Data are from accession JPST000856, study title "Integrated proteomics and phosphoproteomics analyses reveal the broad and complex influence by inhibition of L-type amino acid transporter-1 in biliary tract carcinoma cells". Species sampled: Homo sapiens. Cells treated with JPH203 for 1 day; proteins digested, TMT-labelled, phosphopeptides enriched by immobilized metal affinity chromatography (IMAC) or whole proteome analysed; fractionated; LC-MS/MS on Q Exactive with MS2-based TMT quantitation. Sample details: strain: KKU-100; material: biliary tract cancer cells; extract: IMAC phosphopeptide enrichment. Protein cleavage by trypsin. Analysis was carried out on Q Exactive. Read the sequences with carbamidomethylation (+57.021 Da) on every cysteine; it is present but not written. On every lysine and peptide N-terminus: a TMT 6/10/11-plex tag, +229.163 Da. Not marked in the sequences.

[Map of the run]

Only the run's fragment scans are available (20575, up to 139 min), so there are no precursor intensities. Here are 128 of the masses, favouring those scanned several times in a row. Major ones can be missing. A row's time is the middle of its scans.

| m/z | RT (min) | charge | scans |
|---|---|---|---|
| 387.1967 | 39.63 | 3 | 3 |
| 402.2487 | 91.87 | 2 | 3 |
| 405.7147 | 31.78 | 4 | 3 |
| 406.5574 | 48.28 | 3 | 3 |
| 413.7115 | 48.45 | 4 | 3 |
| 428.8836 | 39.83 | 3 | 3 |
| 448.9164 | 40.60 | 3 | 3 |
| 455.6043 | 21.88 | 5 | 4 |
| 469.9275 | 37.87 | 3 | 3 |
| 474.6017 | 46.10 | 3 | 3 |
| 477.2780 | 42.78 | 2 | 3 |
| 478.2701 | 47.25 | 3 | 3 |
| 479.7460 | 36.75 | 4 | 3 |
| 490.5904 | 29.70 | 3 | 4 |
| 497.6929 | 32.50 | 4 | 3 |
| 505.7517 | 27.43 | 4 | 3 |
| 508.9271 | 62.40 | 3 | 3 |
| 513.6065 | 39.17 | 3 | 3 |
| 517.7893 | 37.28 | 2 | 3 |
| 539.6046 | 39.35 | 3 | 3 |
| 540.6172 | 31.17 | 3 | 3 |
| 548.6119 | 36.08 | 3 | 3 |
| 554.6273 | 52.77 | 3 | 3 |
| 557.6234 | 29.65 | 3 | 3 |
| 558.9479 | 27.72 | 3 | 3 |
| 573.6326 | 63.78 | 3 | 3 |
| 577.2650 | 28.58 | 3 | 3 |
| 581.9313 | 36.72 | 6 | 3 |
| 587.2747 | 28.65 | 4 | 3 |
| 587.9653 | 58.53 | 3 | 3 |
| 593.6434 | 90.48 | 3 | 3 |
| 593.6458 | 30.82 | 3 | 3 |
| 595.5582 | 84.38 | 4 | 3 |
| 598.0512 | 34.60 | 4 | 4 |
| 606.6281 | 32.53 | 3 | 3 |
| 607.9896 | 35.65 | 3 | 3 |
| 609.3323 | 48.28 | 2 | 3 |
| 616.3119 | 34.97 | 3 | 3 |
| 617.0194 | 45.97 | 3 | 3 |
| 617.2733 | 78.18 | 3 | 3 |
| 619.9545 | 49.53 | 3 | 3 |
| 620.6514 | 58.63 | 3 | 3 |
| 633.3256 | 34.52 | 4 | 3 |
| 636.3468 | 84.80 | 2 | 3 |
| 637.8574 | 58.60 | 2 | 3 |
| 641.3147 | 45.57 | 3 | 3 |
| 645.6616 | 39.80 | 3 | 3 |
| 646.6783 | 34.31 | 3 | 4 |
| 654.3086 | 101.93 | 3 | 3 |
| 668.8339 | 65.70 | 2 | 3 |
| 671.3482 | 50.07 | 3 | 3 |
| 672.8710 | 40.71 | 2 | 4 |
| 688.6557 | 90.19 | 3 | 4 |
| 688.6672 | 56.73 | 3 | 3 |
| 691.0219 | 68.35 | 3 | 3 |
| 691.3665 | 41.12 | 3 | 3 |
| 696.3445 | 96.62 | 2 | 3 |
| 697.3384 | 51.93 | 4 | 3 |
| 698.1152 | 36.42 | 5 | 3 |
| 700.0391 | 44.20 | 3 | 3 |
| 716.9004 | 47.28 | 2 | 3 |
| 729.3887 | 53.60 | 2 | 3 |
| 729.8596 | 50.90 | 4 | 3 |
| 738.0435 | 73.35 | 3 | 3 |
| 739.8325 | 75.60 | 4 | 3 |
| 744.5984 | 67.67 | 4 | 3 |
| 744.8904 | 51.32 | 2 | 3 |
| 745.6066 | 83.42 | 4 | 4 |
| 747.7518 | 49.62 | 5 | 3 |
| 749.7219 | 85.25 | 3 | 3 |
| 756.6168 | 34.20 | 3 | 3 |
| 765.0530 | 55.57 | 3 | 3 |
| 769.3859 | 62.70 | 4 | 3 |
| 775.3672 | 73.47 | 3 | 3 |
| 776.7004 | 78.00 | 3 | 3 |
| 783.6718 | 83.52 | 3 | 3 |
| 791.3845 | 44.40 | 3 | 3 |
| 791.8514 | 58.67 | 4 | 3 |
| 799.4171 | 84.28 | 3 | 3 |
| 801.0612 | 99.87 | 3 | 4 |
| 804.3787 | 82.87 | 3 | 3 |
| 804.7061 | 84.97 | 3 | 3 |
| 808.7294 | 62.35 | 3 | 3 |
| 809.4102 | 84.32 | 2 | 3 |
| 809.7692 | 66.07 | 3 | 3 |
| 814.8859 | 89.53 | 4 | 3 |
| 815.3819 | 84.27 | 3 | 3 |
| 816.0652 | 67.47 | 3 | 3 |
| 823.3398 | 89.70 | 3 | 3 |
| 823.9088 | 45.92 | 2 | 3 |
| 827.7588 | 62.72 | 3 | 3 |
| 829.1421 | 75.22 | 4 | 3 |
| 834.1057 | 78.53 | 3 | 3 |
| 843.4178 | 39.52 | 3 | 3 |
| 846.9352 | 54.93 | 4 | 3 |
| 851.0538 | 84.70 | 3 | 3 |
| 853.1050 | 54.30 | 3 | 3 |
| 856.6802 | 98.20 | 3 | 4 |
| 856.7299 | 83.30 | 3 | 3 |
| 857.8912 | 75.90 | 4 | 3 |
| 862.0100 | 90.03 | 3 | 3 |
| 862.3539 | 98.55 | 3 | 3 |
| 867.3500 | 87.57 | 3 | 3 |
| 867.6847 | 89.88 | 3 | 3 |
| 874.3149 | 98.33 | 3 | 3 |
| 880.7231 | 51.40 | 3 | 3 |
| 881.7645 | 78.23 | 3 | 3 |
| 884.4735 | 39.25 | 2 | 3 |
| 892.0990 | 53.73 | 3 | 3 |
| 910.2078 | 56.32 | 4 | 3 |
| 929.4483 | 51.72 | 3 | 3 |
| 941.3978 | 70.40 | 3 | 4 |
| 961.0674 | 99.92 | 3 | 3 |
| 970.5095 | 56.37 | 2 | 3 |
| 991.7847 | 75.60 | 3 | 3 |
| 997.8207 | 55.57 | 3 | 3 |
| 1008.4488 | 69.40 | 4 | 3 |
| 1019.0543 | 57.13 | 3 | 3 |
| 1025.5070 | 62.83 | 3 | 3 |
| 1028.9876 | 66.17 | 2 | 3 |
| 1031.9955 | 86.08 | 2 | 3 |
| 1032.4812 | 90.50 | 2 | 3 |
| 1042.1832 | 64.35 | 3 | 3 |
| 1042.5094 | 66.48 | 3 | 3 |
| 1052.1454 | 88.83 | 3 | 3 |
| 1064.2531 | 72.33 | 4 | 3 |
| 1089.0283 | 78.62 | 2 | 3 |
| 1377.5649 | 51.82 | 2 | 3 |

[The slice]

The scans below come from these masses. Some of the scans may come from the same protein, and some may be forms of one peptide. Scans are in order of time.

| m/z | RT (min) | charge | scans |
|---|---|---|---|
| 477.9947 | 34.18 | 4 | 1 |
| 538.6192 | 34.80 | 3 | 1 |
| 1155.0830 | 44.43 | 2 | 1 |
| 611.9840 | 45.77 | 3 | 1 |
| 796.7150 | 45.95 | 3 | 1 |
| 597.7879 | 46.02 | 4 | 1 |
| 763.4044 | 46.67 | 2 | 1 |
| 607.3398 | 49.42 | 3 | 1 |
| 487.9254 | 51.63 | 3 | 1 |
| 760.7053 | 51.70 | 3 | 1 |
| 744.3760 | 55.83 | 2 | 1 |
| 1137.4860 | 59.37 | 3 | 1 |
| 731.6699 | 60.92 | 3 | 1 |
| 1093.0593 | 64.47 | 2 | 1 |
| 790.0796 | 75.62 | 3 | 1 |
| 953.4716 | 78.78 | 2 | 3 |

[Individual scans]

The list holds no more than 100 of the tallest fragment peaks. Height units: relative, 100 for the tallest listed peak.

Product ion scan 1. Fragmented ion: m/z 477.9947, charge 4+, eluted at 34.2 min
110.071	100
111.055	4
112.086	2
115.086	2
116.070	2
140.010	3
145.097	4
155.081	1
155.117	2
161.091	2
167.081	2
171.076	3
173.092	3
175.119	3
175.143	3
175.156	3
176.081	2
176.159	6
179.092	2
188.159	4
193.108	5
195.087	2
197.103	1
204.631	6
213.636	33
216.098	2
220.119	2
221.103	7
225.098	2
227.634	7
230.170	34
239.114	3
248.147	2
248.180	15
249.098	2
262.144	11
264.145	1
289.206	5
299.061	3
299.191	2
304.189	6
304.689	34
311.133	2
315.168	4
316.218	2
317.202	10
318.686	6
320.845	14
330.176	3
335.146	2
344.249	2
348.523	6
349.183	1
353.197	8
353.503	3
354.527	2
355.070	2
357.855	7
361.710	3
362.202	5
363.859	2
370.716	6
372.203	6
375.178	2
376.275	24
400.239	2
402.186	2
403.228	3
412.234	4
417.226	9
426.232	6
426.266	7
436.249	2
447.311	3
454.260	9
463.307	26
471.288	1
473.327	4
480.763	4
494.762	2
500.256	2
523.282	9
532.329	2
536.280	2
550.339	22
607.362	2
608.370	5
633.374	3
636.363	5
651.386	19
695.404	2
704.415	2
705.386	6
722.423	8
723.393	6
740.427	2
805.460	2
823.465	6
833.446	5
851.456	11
Putative peptide: SHS[+79.9663]LSQHTATSSK, 99%
Source protein: Nuclear pore complex protein Nup153 (NUP153, P49790)
Peak assignments:
y1 376.275
y2 463.307
y3 550.339
y4 651.386
y5 722.423
y6 823.465
y6++ 412.234
y7++ 480.763
y7+++ 320.845
b1 317.202
b2 454.260
b2++ 227.634
b3++ 311.133
y3-H2O 532.329
y4-H2O 633.374
y5-H2O 704.415
y6-H2O 805.460
y8-NH3++ 536.280
b2-H2O 436.249
b3-H3PO4 523.282
b3-H3PO4++ 262.144
b4-H3PO4 636.363
b4-H3PO4++ 318.686
b5-H3PO4 723.393
b5-H3PO4++ 362.202
b5-H2O++ 402.186
b6-H3PO4 851.456
b6-H3PO4++ 426.232
b7-H3PO4++ 494.762
a1 289.206
a2 426.266
internal-TA-CO 145.097
internal-TA-H2O 155.081
internal-TA 173.092
internal-SQ 216.098
internal-HT-H2O 221.103
internal-HT 239.114
imm(H) 110.071
intact tag 230.170

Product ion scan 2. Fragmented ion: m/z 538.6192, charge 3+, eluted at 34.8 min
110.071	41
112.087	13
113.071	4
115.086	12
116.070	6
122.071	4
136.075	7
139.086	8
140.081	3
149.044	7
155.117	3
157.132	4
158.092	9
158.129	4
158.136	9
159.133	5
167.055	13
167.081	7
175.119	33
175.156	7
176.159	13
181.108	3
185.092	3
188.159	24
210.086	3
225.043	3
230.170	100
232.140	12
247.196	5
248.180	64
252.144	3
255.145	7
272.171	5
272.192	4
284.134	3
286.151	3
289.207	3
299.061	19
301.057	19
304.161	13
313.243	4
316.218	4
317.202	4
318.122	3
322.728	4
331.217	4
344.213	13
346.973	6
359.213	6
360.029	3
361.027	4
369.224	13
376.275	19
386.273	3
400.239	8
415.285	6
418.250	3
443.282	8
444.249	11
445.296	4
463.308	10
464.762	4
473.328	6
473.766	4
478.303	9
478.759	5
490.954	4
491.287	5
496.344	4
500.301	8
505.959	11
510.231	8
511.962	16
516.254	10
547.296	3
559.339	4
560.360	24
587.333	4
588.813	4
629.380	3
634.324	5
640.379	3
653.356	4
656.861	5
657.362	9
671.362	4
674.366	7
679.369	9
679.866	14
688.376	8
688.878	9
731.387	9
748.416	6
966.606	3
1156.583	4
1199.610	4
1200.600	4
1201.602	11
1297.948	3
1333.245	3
Putative peptide: NVGSSGRS[+79.9663]PSK, 99%
Source protein: Protein transport protein Sec61 subunit beta (SEC61B, P60468)
Peak assignments:
y1 376.275
y2 463.308
y3 560.360
b1 344.213
b2 443.282
b3 500.301
b4 587.333
b5 674.366
b6 731.387
b7++ 444.249
y2-H2O 445.296
y3-NH3++ 272.171
y4-H3PO4 629.380
b8-H3PO4++ 478.759
a1 316.218
a2 415.285
a4 559.339
precursor-H3PO4+++ 505.959
imm(R-NH3) 112.087
intact tag 230.170

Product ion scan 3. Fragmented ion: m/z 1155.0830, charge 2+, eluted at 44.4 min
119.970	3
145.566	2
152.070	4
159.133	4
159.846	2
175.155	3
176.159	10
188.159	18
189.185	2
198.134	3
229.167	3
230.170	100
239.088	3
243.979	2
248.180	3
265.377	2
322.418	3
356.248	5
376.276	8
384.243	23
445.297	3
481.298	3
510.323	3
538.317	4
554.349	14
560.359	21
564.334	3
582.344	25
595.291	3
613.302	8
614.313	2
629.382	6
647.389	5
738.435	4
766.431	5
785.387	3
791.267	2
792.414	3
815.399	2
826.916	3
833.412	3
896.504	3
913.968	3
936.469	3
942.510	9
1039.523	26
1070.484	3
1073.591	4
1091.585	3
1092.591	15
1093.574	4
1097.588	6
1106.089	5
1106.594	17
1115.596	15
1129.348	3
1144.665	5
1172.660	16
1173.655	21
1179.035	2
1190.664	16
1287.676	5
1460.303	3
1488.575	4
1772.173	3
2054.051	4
Putative peptide: PGPTPSGT[+79.9663]NVGSSGRSPSK with an M+1 precursor, 40%; PGPTPSGTNVGS[+79.9663]SGRSPSK with an M+1 precursor, 15%; PGPTPSGTNVGSS[+79.9663]GRSPSK with an M+1 precursor, 15%; PGPTPSGTNVGSSGRS[+79.9663]PSK with an M+1 precursor, 10%; something unlisted, 20%
Source protein: Protein transport protein Sec61 subunit beta (SEC61B, P60468), if the peptide is right
Peak assignments under the best match:
y1 376.276
y3 560.359
y4 647.389
y9 1091.585
y10 1190.664
y14++ 815.399
b2 384.243
b3 481.298
b4 582.344
b6 766.431
y2-H2O 445.297
y4-H2O 629.382
y9-H2O 1073.591
y10-H2O 1172.660
y10-NH3 1173.655
y11-NH3 1287.676
y17-H3PO4++ 913.968
b4-H2O 564.334
a2 356.248
a4 554.349
a6 738.435
intact tag 230.170
y9 isotope 1092.591

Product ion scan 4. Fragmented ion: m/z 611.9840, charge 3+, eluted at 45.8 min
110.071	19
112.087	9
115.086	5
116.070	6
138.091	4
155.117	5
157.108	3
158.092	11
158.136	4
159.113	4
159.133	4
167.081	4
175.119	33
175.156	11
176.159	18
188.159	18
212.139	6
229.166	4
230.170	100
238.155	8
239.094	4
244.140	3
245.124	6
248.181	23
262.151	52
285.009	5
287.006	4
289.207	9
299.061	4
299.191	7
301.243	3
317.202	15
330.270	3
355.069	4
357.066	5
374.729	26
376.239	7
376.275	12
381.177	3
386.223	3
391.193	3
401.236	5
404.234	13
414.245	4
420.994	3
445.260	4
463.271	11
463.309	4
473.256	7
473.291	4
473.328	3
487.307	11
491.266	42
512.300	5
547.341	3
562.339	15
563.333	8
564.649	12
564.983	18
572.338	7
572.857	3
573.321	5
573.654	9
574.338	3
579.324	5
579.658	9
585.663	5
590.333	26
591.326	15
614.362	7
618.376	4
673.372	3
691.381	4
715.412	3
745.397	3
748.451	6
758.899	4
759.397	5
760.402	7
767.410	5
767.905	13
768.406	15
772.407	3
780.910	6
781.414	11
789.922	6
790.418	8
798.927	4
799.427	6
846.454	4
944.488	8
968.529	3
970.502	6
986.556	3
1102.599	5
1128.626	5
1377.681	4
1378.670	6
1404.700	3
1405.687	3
Putative peptide: SSSVTS[+79.9663]IDKESR, 95%
Source protein: Syntaxin-binding protein 5 (STXBP5, Q5T5C0)
Peak assignments:
y1 175.119
y2 262.151
y3 391.193
y4 748.451
y4++ 374.729
b1 317.202
b2 404.234
b3 491.266
b4 590.333
b5 691.381
y1-H2O 157.108
y1-NH3 158.092
y2-H2O 244.140
y2-NH3 245.124
y5-NH3 846.454
b2-H2O 386.223
b3-H2O 473.256
b5-H2O 673.372
b6-H3PO4 760.402
a1 289.207
a2 376.239
a3 463.271
a4 562.339
precursor-H3PO4+++ 579.324
internal-KES 574.338
imm(R-NH3) 112.087
intact tag 230.170
precursor-H3PO4+++ isotope 579.658

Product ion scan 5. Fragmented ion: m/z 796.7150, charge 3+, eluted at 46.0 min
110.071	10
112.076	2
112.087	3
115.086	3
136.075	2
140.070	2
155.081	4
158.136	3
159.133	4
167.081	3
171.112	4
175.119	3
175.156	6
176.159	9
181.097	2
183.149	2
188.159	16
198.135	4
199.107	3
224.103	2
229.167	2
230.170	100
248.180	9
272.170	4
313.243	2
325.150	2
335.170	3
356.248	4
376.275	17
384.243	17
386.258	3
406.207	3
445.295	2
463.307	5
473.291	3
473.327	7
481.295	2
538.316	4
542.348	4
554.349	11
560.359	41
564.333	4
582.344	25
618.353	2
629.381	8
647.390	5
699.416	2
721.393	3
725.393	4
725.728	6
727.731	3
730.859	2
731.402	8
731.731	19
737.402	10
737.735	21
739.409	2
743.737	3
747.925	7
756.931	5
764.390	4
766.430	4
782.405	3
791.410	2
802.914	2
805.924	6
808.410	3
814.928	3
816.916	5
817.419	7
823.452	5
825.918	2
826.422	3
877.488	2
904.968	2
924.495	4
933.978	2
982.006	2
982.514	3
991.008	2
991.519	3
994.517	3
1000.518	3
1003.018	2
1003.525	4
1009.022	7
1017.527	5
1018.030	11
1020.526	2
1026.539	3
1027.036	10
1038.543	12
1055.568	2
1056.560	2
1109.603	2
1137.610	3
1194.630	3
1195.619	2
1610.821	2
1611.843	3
Relative to scan 2, this peptide measures about 774.29 Da heavier. Shared peaks include that scan's y1, y2 and y3.
Putative peptide: PGPTPSGTNVGSS[+79.9663]GRS[+79.9663]PSK, 55%; PGPTPSGTNVGS[+79.9663]SGRS[+79.9663]PSK, 35%; PGPTPSGTNVGS[+79.9663]S[+79.9663]GRSPSK, 5%
Source protein: Protein transport protein Sec61 subunit beta (SEC61B, P60468)
Peak assignments under the best match:
y1 376.275
y2 463.307
y3 560.359
b2 384.243
b3 481.295
b4 582.344
b6 766.430
b7 823.452
b8 924.495
b9 1038.543
b10 1137.610
b11 1194.630
y2-H2O 445.295
y3-H2O 542.348
y3-NH3++ 272.170
y4-H3PO4 629.381
b4-H2O 564.333
b9-H2O 1020.526
b15-H3PO4++ 782.405
a2 356.248
a4 554.349
imm(R-NH3) 112.087
intact tag 230.170

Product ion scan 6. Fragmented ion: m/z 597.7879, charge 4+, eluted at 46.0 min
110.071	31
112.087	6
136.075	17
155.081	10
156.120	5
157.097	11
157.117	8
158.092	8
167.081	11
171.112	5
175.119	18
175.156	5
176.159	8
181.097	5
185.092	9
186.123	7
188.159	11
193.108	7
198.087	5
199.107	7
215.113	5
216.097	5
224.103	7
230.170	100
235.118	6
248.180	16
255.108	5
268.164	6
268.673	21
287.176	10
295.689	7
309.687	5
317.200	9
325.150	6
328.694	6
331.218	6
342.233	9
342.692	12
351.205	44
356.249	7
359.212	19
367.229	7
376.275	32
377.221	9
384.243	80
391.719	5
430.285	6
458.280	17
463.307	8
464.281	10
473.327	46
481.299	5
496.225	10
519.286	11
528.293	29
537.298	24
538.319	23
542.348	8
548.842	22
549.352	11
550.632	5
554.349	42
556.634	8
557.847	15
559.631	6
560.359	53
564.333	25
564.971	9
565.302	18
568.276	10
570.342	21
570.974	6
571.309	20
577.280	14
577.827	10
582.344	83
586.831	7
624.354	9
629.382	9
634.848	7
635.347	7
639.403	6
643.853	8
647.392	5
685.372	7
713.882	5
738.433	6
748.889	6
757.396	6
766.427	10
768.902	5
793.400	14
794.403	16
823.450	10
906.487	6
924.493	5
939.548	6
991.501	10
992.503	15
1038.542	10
Putative peptide: PGPTPSGTNVGSS[+79.9663]GRS[+79.9663]PSK, 20%; PGPTPSGTNVGS[+79.9663]SGRS[+79.9663]PSK, 20%; PGPTPSGT[+79.9663]NVGS[+79.9663]SGRSPSK, 20%; PGPTPSGT[+79.9663]NVGSSGRS[+79.9663]PSK, 15%; something unlisted, 25%
Source protein: Protein transport protein Sec61 subunit beta (SEC61B, P60468), if the peptide is right
Peak assignments under the best match:
y1 376.275
y2 463.307
y3 560.359
b2 384.243
b3 481.299
b4 582.344
b6 766.427
b7 823.450
b8 924.493
b9 1038.542
y3-H2O 542.348
y4-H3PO4 629.382
y9-H3PO4++ 577.280
b4-H2O 564.333
b8-H2O 906.487
a2 356.249
a4 554.349
a6 738.433
imm(R-NH3) 112.087
intact tag 230.170

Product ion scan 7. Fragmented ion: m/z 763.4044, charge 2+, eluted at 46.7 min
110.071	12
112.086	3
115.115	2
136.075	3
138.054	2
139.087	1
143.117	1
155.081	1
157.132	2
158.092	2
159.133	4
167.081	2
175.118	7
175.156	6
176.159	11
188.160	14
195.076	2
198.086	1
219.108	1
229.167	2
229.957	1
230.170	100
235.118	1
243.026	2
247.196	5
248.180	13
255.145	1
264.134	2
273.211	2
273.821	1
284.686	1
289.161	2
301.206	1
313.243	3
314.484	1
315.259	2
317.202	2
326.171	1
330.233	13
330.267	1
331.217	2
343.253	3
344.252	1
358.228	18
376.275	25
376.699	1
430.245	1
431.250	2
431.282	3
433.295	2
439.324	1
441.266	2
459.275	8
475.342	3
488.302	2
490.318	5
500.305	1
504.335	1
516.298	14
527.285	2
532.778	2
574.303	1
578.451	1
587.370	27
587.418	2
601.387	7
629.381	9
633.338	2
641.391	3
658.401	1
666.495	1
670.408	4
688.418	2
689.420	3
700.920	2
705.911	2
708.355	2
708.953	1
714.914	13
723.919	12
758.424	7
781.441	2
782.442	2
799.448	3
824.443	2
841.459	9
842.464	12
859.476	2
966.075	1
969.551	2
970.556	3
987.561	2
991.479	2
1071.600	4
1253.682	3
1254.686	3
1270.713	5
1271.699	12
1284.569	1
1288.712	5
Putative peptide: QTGIET[+79.9663]PNK, 99%
Source protein: Nuclear pore complex protein Nup153 (NUP153, P49790)
Peak assignments:
y1 376.275
y2 490.318
y3 587.370
b1 358.228
b2 459.275
b3 516.298
b4 629.381
b5 758.424
y4-H3PO4 670.408
y5-H3PO4 799.448
y7-H3PO4 969.551
b2-H2O 441.266
b6-H3PO4 841.459
a1 330.233
a2 431.282
a3 488.302
a4 601.387
intact tag 230.170
y7-H3PO4 isotope 970.556

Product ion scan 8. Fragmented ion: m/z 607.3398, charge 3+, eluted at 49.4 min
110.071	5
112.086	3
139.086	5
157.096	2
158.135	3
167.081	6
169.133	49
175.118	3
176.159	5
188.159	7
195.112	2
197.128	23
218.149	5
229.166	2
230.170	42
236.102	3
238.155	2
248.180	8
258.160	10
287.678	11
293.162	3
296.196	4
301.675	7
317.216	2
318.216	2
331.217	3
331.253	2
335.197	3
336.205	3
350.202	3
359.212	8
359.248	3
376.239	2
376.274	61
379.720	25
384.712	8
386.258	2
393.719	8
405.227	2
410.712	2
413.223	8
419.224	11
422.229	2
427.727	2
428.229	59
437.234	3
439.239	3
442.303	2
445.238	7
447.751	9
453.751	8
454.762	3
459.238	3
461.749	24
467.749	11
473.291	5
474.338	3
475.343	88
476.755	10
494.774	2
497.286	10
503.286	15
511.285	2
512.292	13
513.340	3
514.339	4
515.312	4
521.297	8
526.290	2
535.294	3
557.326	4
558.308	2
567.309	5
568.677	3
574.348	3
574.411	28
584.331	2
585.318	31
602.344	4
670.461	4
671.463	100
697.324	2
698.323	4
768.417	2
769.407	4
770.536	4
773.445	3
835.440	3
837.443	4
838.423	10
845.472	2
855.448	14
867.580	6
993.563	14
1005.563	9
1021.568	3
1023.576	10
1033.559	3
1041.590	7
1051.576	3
Putative peptide: ERSPSS[+79.9663]PVPVVK, 80%; ERSPS[+79.9663]SPVPVVK, 20%
Source protein: Coiled-coil domain-containing protein 66 (CCDC66, A2RUB6)
Peak assignments under the best match:
y1 376.274
y2 475.343
y3 574.411
y4 671.463
y5 770.536
y6 867.580
b1 359.212
b2 515.312
b2++ 258.160
b3 602.344
b3++ 301.675
b4++ 350.202
b5++ 393.719
y1-NH3 359.248
b3-H2O 584.331
b3-NH3 585.318
b3-NH3++ 293.162
b5-H2O 768.417
b5-NH3 769.407
b5-H2O++ 384.712
b6-H3PO4 855.448
b6-H3PO4++ 428.229
b7-H3PO4++ 476.755
b8-H3PO4 1051.576
b8-H3PO4++ 526.290
a1 331.217
a3 574.348
internal-PV-CO 169.133
internal-PV 197.128
internal-VPV 296.196
imm(R-NH3) 112.086
intact tag 230.170

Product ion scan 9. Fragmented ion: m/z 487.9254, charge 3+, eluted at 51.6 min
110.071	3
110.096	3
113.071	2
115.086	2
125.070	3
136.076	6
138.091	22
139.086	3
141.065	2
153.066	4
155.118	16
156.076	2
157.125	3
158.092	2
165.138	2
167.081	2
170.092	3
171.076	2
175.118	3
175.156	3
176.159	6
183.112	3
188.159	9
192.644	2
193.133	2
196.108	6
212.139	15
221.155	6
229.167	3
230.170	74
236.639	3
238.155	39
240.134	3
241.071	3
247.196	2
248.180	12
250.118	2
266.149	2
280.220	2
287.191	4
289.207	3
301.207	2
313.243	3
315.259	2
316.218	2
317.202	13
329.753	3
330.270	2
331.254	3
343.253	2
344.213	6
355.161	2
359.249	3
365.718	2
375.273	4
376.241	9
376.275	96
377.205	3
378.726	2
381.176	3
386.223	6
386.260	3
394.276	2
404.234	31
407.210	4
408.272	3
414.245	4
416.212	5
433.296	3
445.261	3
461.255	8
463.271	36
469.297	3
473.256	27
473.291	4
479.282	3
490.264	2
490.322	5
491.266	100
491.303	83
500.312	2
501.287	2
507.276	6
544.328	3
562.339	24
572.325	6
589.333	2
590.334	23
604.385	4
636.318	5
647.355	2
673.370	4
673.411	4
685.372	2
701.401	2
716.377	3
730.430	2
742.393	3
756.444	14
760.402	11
Relative to scan 4, this peptide measures about 372.18 Da lighter. Shared peaks include that scan's b1, b2, b3 and b4. Shifted by that mass: scan 4's y4 to 376.275 (y1 here).
Putative peptide: SSSVTS[+79.9663]IDK, 60%; SSSVT[+79.9663]SIDK, 35%
Source protein: Syntaxin-binding protein 5 (STXBP5, Q5T5C0)
Peak assignments under the best match:
y1 376.275
y2 491.303
y3 604.385
b1 317.202
b2 404.234
b3 491.266
b4 590.334
y1-NH3 359.249
y2-H2O 473.291
y4-H3PO4 673.411
b2-H2O 386.223
b3-H2O 473.256
b4-H2O 572.325
b5-H2O 673.370
b6-H3PO4 760.402
a1 289.207
a2 376.241
a3 463.271
a4 562.339
intact tag 230.170

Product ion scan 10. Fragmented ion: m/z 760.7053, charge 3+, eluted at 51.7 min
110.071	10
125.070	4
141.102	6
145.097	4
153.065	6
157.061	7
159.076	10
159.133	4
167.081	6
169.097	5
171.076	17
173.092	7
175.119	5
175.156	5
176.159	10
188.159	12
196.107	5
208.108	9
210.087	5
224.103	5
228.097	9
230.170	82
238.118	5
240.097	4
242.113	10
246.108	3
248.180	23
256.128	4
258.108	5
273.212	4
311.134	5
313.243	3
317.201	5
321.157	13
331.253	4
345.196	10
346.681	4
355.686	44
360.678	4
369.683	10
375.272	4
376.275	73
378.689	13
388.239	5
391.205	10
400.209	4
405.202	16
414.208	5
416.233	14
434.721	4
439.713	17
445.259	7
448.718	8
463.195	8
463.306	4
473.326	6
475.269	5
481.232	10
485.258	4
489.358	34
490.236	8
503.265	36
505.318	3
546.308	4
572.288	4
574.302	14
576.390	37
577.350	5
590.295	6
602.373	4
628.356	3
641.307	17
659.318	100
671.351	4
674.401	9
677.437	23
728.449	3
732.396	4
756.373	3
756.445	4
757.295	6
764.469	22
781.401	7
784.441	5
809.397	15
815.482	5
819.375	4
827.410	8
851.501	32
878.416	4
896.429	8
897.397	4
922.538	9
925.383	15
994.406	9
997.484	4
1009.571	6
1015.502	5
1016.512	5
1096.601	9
Putative peptide: DASSS[+79.9663]PASTASSASSTSLK, 98%
Source protein: Transducin-like enhancer protein 1 (TLE1, Q04724)
Peak assignments:
y1 376.275
y2 489.358
y3 576.390
y4 677.437
y5 764.469
y6 851.501
y7 922.538
y8 1009.571
y9 1096.601
b1 345.196
b2 416.233
b3 503.265
b4 590.295
b5 757.295
b7 925.383
b3-H2O 485.258
b4-H2O 572.288
b5-H3PO4 659.318
b6-H3PO4 756.373
b7-H3PO4 827.410
b8-H2O 994.406
a1 317.201
a2 388.239
a3 475.269
internal-PA-CO 141.102
internal-TA-CO 145.097
internal-AS 159.076
internal-PA 169.097
internal-TA 173.092
internal-ASS-H2O 228.097
internal-PAS-H2O 238.118
internal-ASS 246.108
internal-PAS 256.128
intact tag 230.170

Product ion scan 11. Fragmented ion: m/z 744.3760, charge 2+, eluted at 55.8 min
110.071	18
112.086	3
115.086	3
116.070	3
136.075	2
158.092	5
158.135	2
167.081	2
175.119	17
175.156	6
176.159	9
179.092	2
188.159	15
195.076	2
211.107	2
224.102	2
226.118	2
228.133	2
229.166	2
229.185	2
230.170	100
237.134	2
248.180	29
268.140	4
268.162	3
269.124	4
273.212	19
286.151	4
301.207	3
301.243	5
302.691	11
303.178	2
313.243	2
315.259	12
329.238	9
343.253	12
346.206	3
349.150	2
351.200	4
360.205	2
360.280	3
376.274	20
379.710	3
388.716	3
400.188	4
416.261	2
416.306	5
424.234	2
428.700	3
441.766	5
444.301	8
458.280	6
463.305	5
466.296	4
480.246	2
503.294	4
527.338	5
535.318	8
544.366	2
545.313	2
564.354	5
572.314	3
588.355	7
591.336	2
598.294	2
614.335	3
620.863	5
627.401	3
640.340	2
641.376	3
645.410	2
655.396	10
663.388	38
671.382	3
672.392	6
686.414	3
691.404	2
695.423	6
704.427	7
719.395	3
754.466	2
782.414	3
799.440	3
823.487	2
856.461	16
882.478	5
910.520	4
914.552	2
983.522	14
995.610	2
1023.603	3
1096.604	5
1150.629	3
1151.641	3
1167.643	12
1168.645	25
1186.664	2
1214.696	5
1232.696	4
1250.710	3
Putative peptide: LTM[+15.9949]QVS[+79.9663]SLQR, 85%; something unlisted, 15%
Source protein: Protein DEK (DEK, P35659)
Peak assignments:
y1 175.119
y2 303.178
y3 416.261
y4 503.294
b1 343.253
b2 444.301
b3 591.336
b4 719.395
y1-NH3 158.092
y2-NH3 286.151
y5-H3PO4 572.314
y6-H3PO4 671.382
y7-H3PO4 799.440
b3-CH4SO 527.338
b4-CH4SO 655.396
b5-CH4SO 754.466
a1 315.259
a2 416.306
a4 691.404
imm(R-NH3) 112.086
intact tag 230.170

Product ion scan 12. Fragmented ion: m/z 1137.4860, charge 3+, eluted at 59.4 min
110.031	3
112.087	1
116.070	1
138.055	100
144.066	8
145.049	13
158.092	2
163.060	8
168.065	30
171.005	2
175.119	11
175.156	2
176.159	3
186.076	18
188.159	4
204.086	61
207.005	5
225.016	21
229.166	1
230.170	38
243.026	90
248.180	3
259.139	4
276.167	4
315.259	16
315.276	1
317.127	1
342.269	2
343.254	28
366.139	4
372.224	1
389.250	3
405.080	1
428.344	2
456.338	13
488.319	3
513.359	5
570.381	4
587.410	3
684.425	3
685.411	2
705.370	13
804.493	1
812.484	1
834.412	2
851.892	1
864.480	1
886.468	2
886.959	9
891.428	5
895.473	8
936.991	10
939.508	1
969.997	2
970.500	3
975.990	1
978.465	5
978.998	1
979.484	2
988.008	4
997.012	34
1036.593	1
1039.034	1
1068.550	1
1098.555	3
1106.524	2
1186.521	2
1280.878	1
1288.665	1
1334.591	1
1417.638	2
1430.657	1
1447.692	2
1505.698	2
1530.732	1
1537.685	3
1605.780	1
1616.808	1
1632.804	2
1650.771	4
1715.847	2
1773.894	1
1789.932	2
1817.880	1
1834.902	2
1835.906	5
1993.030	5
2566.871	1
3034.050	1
Putative peptide: no confident match

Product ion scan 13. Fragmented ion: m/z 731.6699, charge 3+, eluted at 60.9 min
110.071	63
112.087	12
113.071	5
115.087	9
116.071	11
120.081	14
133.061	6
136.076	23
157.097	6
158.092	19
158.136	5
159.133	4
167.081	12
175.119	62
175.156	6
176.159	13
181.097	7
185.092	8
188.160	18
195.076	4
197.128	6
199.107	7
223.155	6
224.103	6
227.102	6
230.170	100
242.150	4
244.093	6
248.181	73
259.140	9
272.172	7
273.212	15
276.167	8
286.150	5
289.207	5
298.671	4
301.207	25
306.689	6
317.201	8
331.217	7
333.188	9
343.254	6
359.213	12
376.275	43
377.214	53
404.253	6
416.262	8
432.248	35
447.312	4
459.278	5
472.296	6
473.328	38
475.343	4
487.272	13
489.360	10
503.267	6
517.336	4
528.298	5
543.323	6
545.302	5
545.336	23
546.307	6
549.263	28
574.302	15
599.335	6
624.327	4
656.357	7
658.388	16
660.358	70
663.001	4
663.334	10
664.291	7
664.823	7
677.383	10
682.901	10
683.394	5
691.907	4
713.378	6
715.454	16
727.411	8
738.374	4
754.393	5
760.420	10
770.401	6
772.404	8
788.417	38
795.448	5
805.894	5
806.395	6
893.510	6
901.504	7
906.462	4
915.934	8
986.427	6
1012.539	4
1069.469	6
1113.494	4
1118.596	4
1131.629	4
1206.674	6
Putative peptide: AMLDQLM[+15.9949]GTS[+79.9663]RDGDTTR, 65%; AMLDQLM[+15.9949]GT[+79.9663]SRDGDTTR, 35%
Source protein: Putative RNA-binding protein Luc7-like 2 (LUC7L2, Q9Y383)
Peak assignments under the best match:
y1 175.119
y2 276.167
y3 377.214
y5 549.263
y6 664.291
b1 301.207
b2 432.248
b3 545.336
b4 660.358
b5 788.417
b6 901.504
y1-NH3 158.092
y2-NH3 259.140
b5-H2O 770.401
a1 273.212
a2 404.253
a3 517.336
a5 760.420
imm(R-NH3) 112.087
intact tag 230.170

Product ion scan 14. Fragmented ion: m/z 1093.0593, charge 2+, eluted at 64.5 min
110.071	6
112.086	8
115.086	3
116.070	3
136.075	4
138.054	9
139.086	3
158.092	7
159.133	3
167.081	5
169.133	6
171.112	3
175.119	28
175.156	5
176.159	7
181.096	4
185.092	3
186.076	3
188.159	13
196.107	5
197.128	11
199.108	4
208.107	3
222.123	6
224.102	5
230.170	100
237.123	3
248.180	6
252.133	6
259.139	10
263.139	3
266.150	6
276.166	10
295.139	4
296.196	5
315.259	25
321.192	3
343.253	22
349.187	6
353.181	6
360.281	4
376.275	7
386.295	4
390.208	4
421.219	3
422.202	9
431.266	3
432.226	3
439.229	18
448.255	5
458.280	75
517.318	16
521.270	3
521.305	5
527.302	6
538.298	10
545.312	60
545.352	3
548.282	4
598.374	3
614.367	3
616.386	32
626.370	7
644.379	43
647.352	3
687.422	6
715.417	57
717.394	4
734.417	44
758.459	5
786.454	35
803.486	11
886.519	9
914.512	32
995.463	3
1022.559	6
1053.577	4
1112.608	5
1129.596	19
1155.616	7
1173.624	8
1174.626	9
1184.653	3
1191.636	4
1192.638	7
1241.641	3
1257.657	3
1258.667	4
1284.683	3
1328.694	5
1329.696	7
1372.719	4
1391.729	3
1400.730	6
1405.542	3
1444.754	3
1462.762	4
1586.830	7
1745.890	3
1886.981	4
Putative peptide: IDSVAAQPTATS[+79.9663]PVVYTR, 95%
Source protein: Nuclear pore complex protein Nup153 (NUP153, P49790)
Peak assignments:
y1 175.119
y2 276.166
y3 439.229
y4 538.298
y6 734.417
b1 343.253
b2 458.280
b3 545.312
b4 644.379
b5 715.417
b6 786.454
b7 914.512
b9 1112.608
y1-NH3 158.092
y2-NH3 259.139
y3-H2O 421.219
y3-NH3 422.202
y4-NH3 521.270
y6-NH3 717.394
y11-H3PO4 1173.624
y13-H3PO4 1372.719
b3-H2O 527.302
b4-H2O 626.370
a1 315.259
a3 517.318
a4 616.386
a5 687.422
a6 758.459
a7 886.519
internal-PV-CO 169.133
internal-VA 171.112
internal-PT-H2O 181.096
internal-PV 197.128
internal-PT 199.108
internal-VY 263.139
internal-PVV 296.196
imm(R-NH3) 112.086
imm(Y) 136.075
intact tag 230.170
y11-H3PO4 isotope 1174.626

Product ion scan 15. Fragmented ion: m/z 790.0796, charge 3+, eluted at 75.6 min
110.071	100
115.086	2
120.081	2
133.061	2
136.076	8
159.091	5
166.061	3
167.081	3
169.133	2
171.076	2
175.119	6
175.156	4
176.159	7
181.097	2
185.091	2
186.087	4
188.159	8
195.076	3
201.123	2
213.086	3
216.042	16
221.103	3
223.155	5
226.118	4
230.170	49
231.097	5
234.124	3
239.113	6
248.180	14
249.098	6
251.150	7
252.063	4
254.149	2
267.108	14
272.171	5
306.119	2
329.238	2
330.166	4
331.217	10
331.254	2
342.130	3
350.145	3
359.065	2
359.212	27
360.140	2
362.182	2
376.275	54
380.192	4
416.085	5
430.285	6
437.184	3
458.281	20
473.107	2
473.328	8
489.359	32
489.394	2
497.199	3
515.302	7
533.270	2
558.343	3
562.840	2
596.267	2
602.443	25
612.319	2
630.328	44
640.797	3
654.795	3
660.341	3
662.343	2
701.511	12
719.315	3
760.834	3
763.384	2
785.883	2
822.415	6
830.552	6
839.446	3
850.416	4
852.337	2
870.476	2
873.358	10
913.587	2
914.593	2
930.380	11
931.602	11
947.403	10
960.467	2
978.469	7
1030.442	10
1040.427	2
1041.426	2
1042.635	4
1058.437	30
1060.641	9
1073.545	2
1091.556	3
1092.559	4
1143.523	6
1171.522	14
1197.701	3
Putative peptide: EVGDY[+79.9663]GQLHETEVLLK, 99%
Source protein: Tyrosine-protein kinase JAK2 (JAK2, O60674)
Peak assignments:
y1 376.275
y2 489.359
y3 602.443
y4 701.511
y5 830.552
y6 931.602
y7 1060.641
y8 1197.701
b1 359.212
b2 458.281
b3 515.302
b4 630.328
b5 873.358
b6 930.380
b7 1058.437
b8 1171.522
b9++ 654.795
b10++ 719.315
y6-H2O 913.587
y7-H2O 1042.635
b4-H2O 612.319
b7-H2O 1040.427
b11-H2O++ 760.834
a1 331.217
a2 430.285
a7 1030.442
a8 1143.523
internal-GQ 186.087
internal-ET-H2O 213.086
internal-LH-CO 223.155
internal-ET 231.097
internal-HE-CO 239.113
internal-HE-H2O 249.098
internal-LH 251.150
internal-HE 267.108
internal-TEV 330.166
internal-ETE-H2O 342.130
internal-DY[+79.9663] 359.065
internal-ETE 360.140
internal-LHE-H2O 362.182
internal-LHE 380.192
internal-GDY[+79.9663] 416.085
internal-GDY[+79.9663]G 473.107
internal-HETE 497.199
imm(H) 110.071
imm(Y) 136.076
imm(Y(ph)) 216.042
intact tag 230.170
y6-H2O isotope 914.593
b7-H2O isotope 1041.426

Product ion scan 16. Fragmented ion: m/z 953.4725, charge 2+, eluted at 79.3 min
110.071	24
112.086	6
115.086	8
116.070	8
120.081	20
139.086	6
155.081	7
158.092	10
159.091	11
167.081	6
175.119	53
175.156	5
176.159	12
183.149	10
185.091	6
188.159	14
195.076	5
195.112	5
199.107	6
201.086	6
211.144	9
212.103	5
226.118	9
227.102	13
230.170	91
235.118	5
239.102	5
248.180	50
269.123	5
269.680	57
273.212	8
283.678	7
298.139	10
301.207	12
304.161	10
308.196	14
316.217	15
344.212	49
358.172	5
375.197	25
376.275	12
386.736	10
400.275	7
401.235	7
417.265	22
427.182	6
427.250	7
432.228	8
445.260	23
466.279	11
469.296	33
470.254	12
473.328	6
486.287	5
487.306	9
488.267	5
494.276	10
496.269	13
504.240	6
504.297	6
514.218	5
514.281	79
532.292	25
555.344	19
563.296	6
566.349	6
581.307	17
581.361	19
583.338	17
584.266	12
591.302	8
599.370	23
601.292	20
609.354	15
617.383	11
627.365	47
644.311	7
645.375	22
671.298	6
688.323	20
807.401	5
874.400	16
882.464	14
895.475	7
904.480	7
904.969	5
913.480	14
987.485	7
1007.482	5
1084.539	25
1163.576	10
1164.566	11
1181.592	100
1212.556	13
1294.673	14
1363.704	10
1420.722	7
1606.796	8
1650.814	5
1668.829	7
Putative peptide: NTS[+79.9663]LPPLWSPEAER, 99%
Source protein: Nuclear pore complex protein Nup153 (NUP153, P49790)
Peak assignments:
y1 175.119
y2 304.161
y3 375.197
y4 504.240
y5 601.292
y6 688.323
y7 874.400
y8 987.485
y9 1084.539
y10 1181.592
y10++ 591.302
y11 1294.673
b1 344.212
b2 445.260
y1-NH3 158.092
y3-NH3 358.172
y6-NH3 671.298
y10-H2O 1163.576
y10-NH3 1164.566
y12-H3PO4 1363.704
b2-H2O 427.250
b3-H3PO4 514.281
b4-H3PO4 627.365
a1 316.217
a2 417.265
a3 584.266
precursor-H3PO4++ 904.480
internal-SP-H2O 167.081
internal-LP-CO 183.149
internal-SP 185.091
internal-PP 195.112
internal-PE-CO 199.107
internal-EA 201.086
internal-LP 211.144
internal-PE 227.102
internal-PEA 298.139
internal-LPP 308.196
internal-PEAE 427.182
internal-PPLW 494.276
internal-PPLWS 581.307
imm(R-NH3) 112.086
imm(W) 159.091
intact tag 230.170

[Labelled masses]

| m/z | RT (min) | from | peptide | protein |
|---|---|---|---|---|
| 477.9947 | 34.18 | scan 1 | SHS[+79.9663]LSQHTATSSK | NUP153 |
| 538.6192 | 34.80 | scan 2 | NVGSSGRS[+79.9663]PSK | SEC61B |
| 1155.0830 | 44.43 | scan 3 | PGPTPSGT[+79.9663]NVGSSGRSPSK with an M+1 precursor (only a guess) | SEC61B, if the peptide is right |
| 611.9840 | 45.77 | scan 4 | SSSVTS[+79.9663]IDKESR | STXBP5 |
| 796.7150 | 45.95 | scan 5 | PGPTPSGTNVGSS[+79.9663]GRS[+79.9663]PSK (site uncertain) | SEC61B |
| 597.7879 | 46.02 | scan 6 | PGPTPSGTNVGSS[+79.9663]GRS[+79.9663]PSK (only a guess) | SEC61B, if the peptide is right |
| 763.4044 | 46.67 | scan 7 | QTGIET[+79.9663]PNK | NUP153 |
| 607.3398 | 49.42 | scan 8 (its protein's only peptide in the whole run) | ERSPSS[+79.9663]PVPVVK (site uncertain) | CCDC66 (rests on one peptide) |
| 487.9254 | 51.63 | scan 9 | SSSVTS[+79.9663]IDK (site uncertain) | STXBP5 |
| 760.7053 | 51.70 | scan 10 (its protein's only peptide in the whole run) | DASSS[+79.9663]PASTASSASSTSLK | TLE1 (rests on one peptide) |
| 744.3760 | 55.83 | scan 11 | LTM[+15.9949]QVS[+79.9663]SLQR | DEK |
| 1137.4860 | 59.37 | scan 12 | not assigned | - |
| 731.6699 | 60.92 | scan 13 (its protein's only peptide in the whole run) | AMLDQLM[+15.9949]GTS[+79.9663]RDGDTTR (site uncertain) | LUC7L2 (rests on one peptide) |
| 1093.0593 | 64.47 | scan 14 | IDSVAAQPTATS[+79.9663]PVVYTR | NUP153 |
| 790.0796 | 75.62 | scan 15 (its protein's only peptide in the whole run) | EVGDY[+79.9663]GQLHETEVLLK | JAK2 (rests on one peptide) |
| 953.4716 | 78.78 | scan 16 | NTS[+79.9663]LPPLWSPEAER | NUP153 |

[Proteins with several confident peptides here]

- Scans 1, 7, 14 and 16: 4 peptides of Nuclear pore complex protein Nup153 (NUP153, P49790). These scans cover residues 201-227, 622-639 and 694-702 of its 1475 residues.
- Scans 2 and 5: 2 peptides of Protein transport protein Sec61 subunit beta (SEC61B, P60468). These scans cover residues 2-20 of its 96 residues. Scans 3 and 6 may belong here too.
- Scans 4 and 9: 2 peptides of Syntaxin-binding protein 5 (STXBP5, Q5T5C0). These scans cover residues 780-791 of its 1151 residues.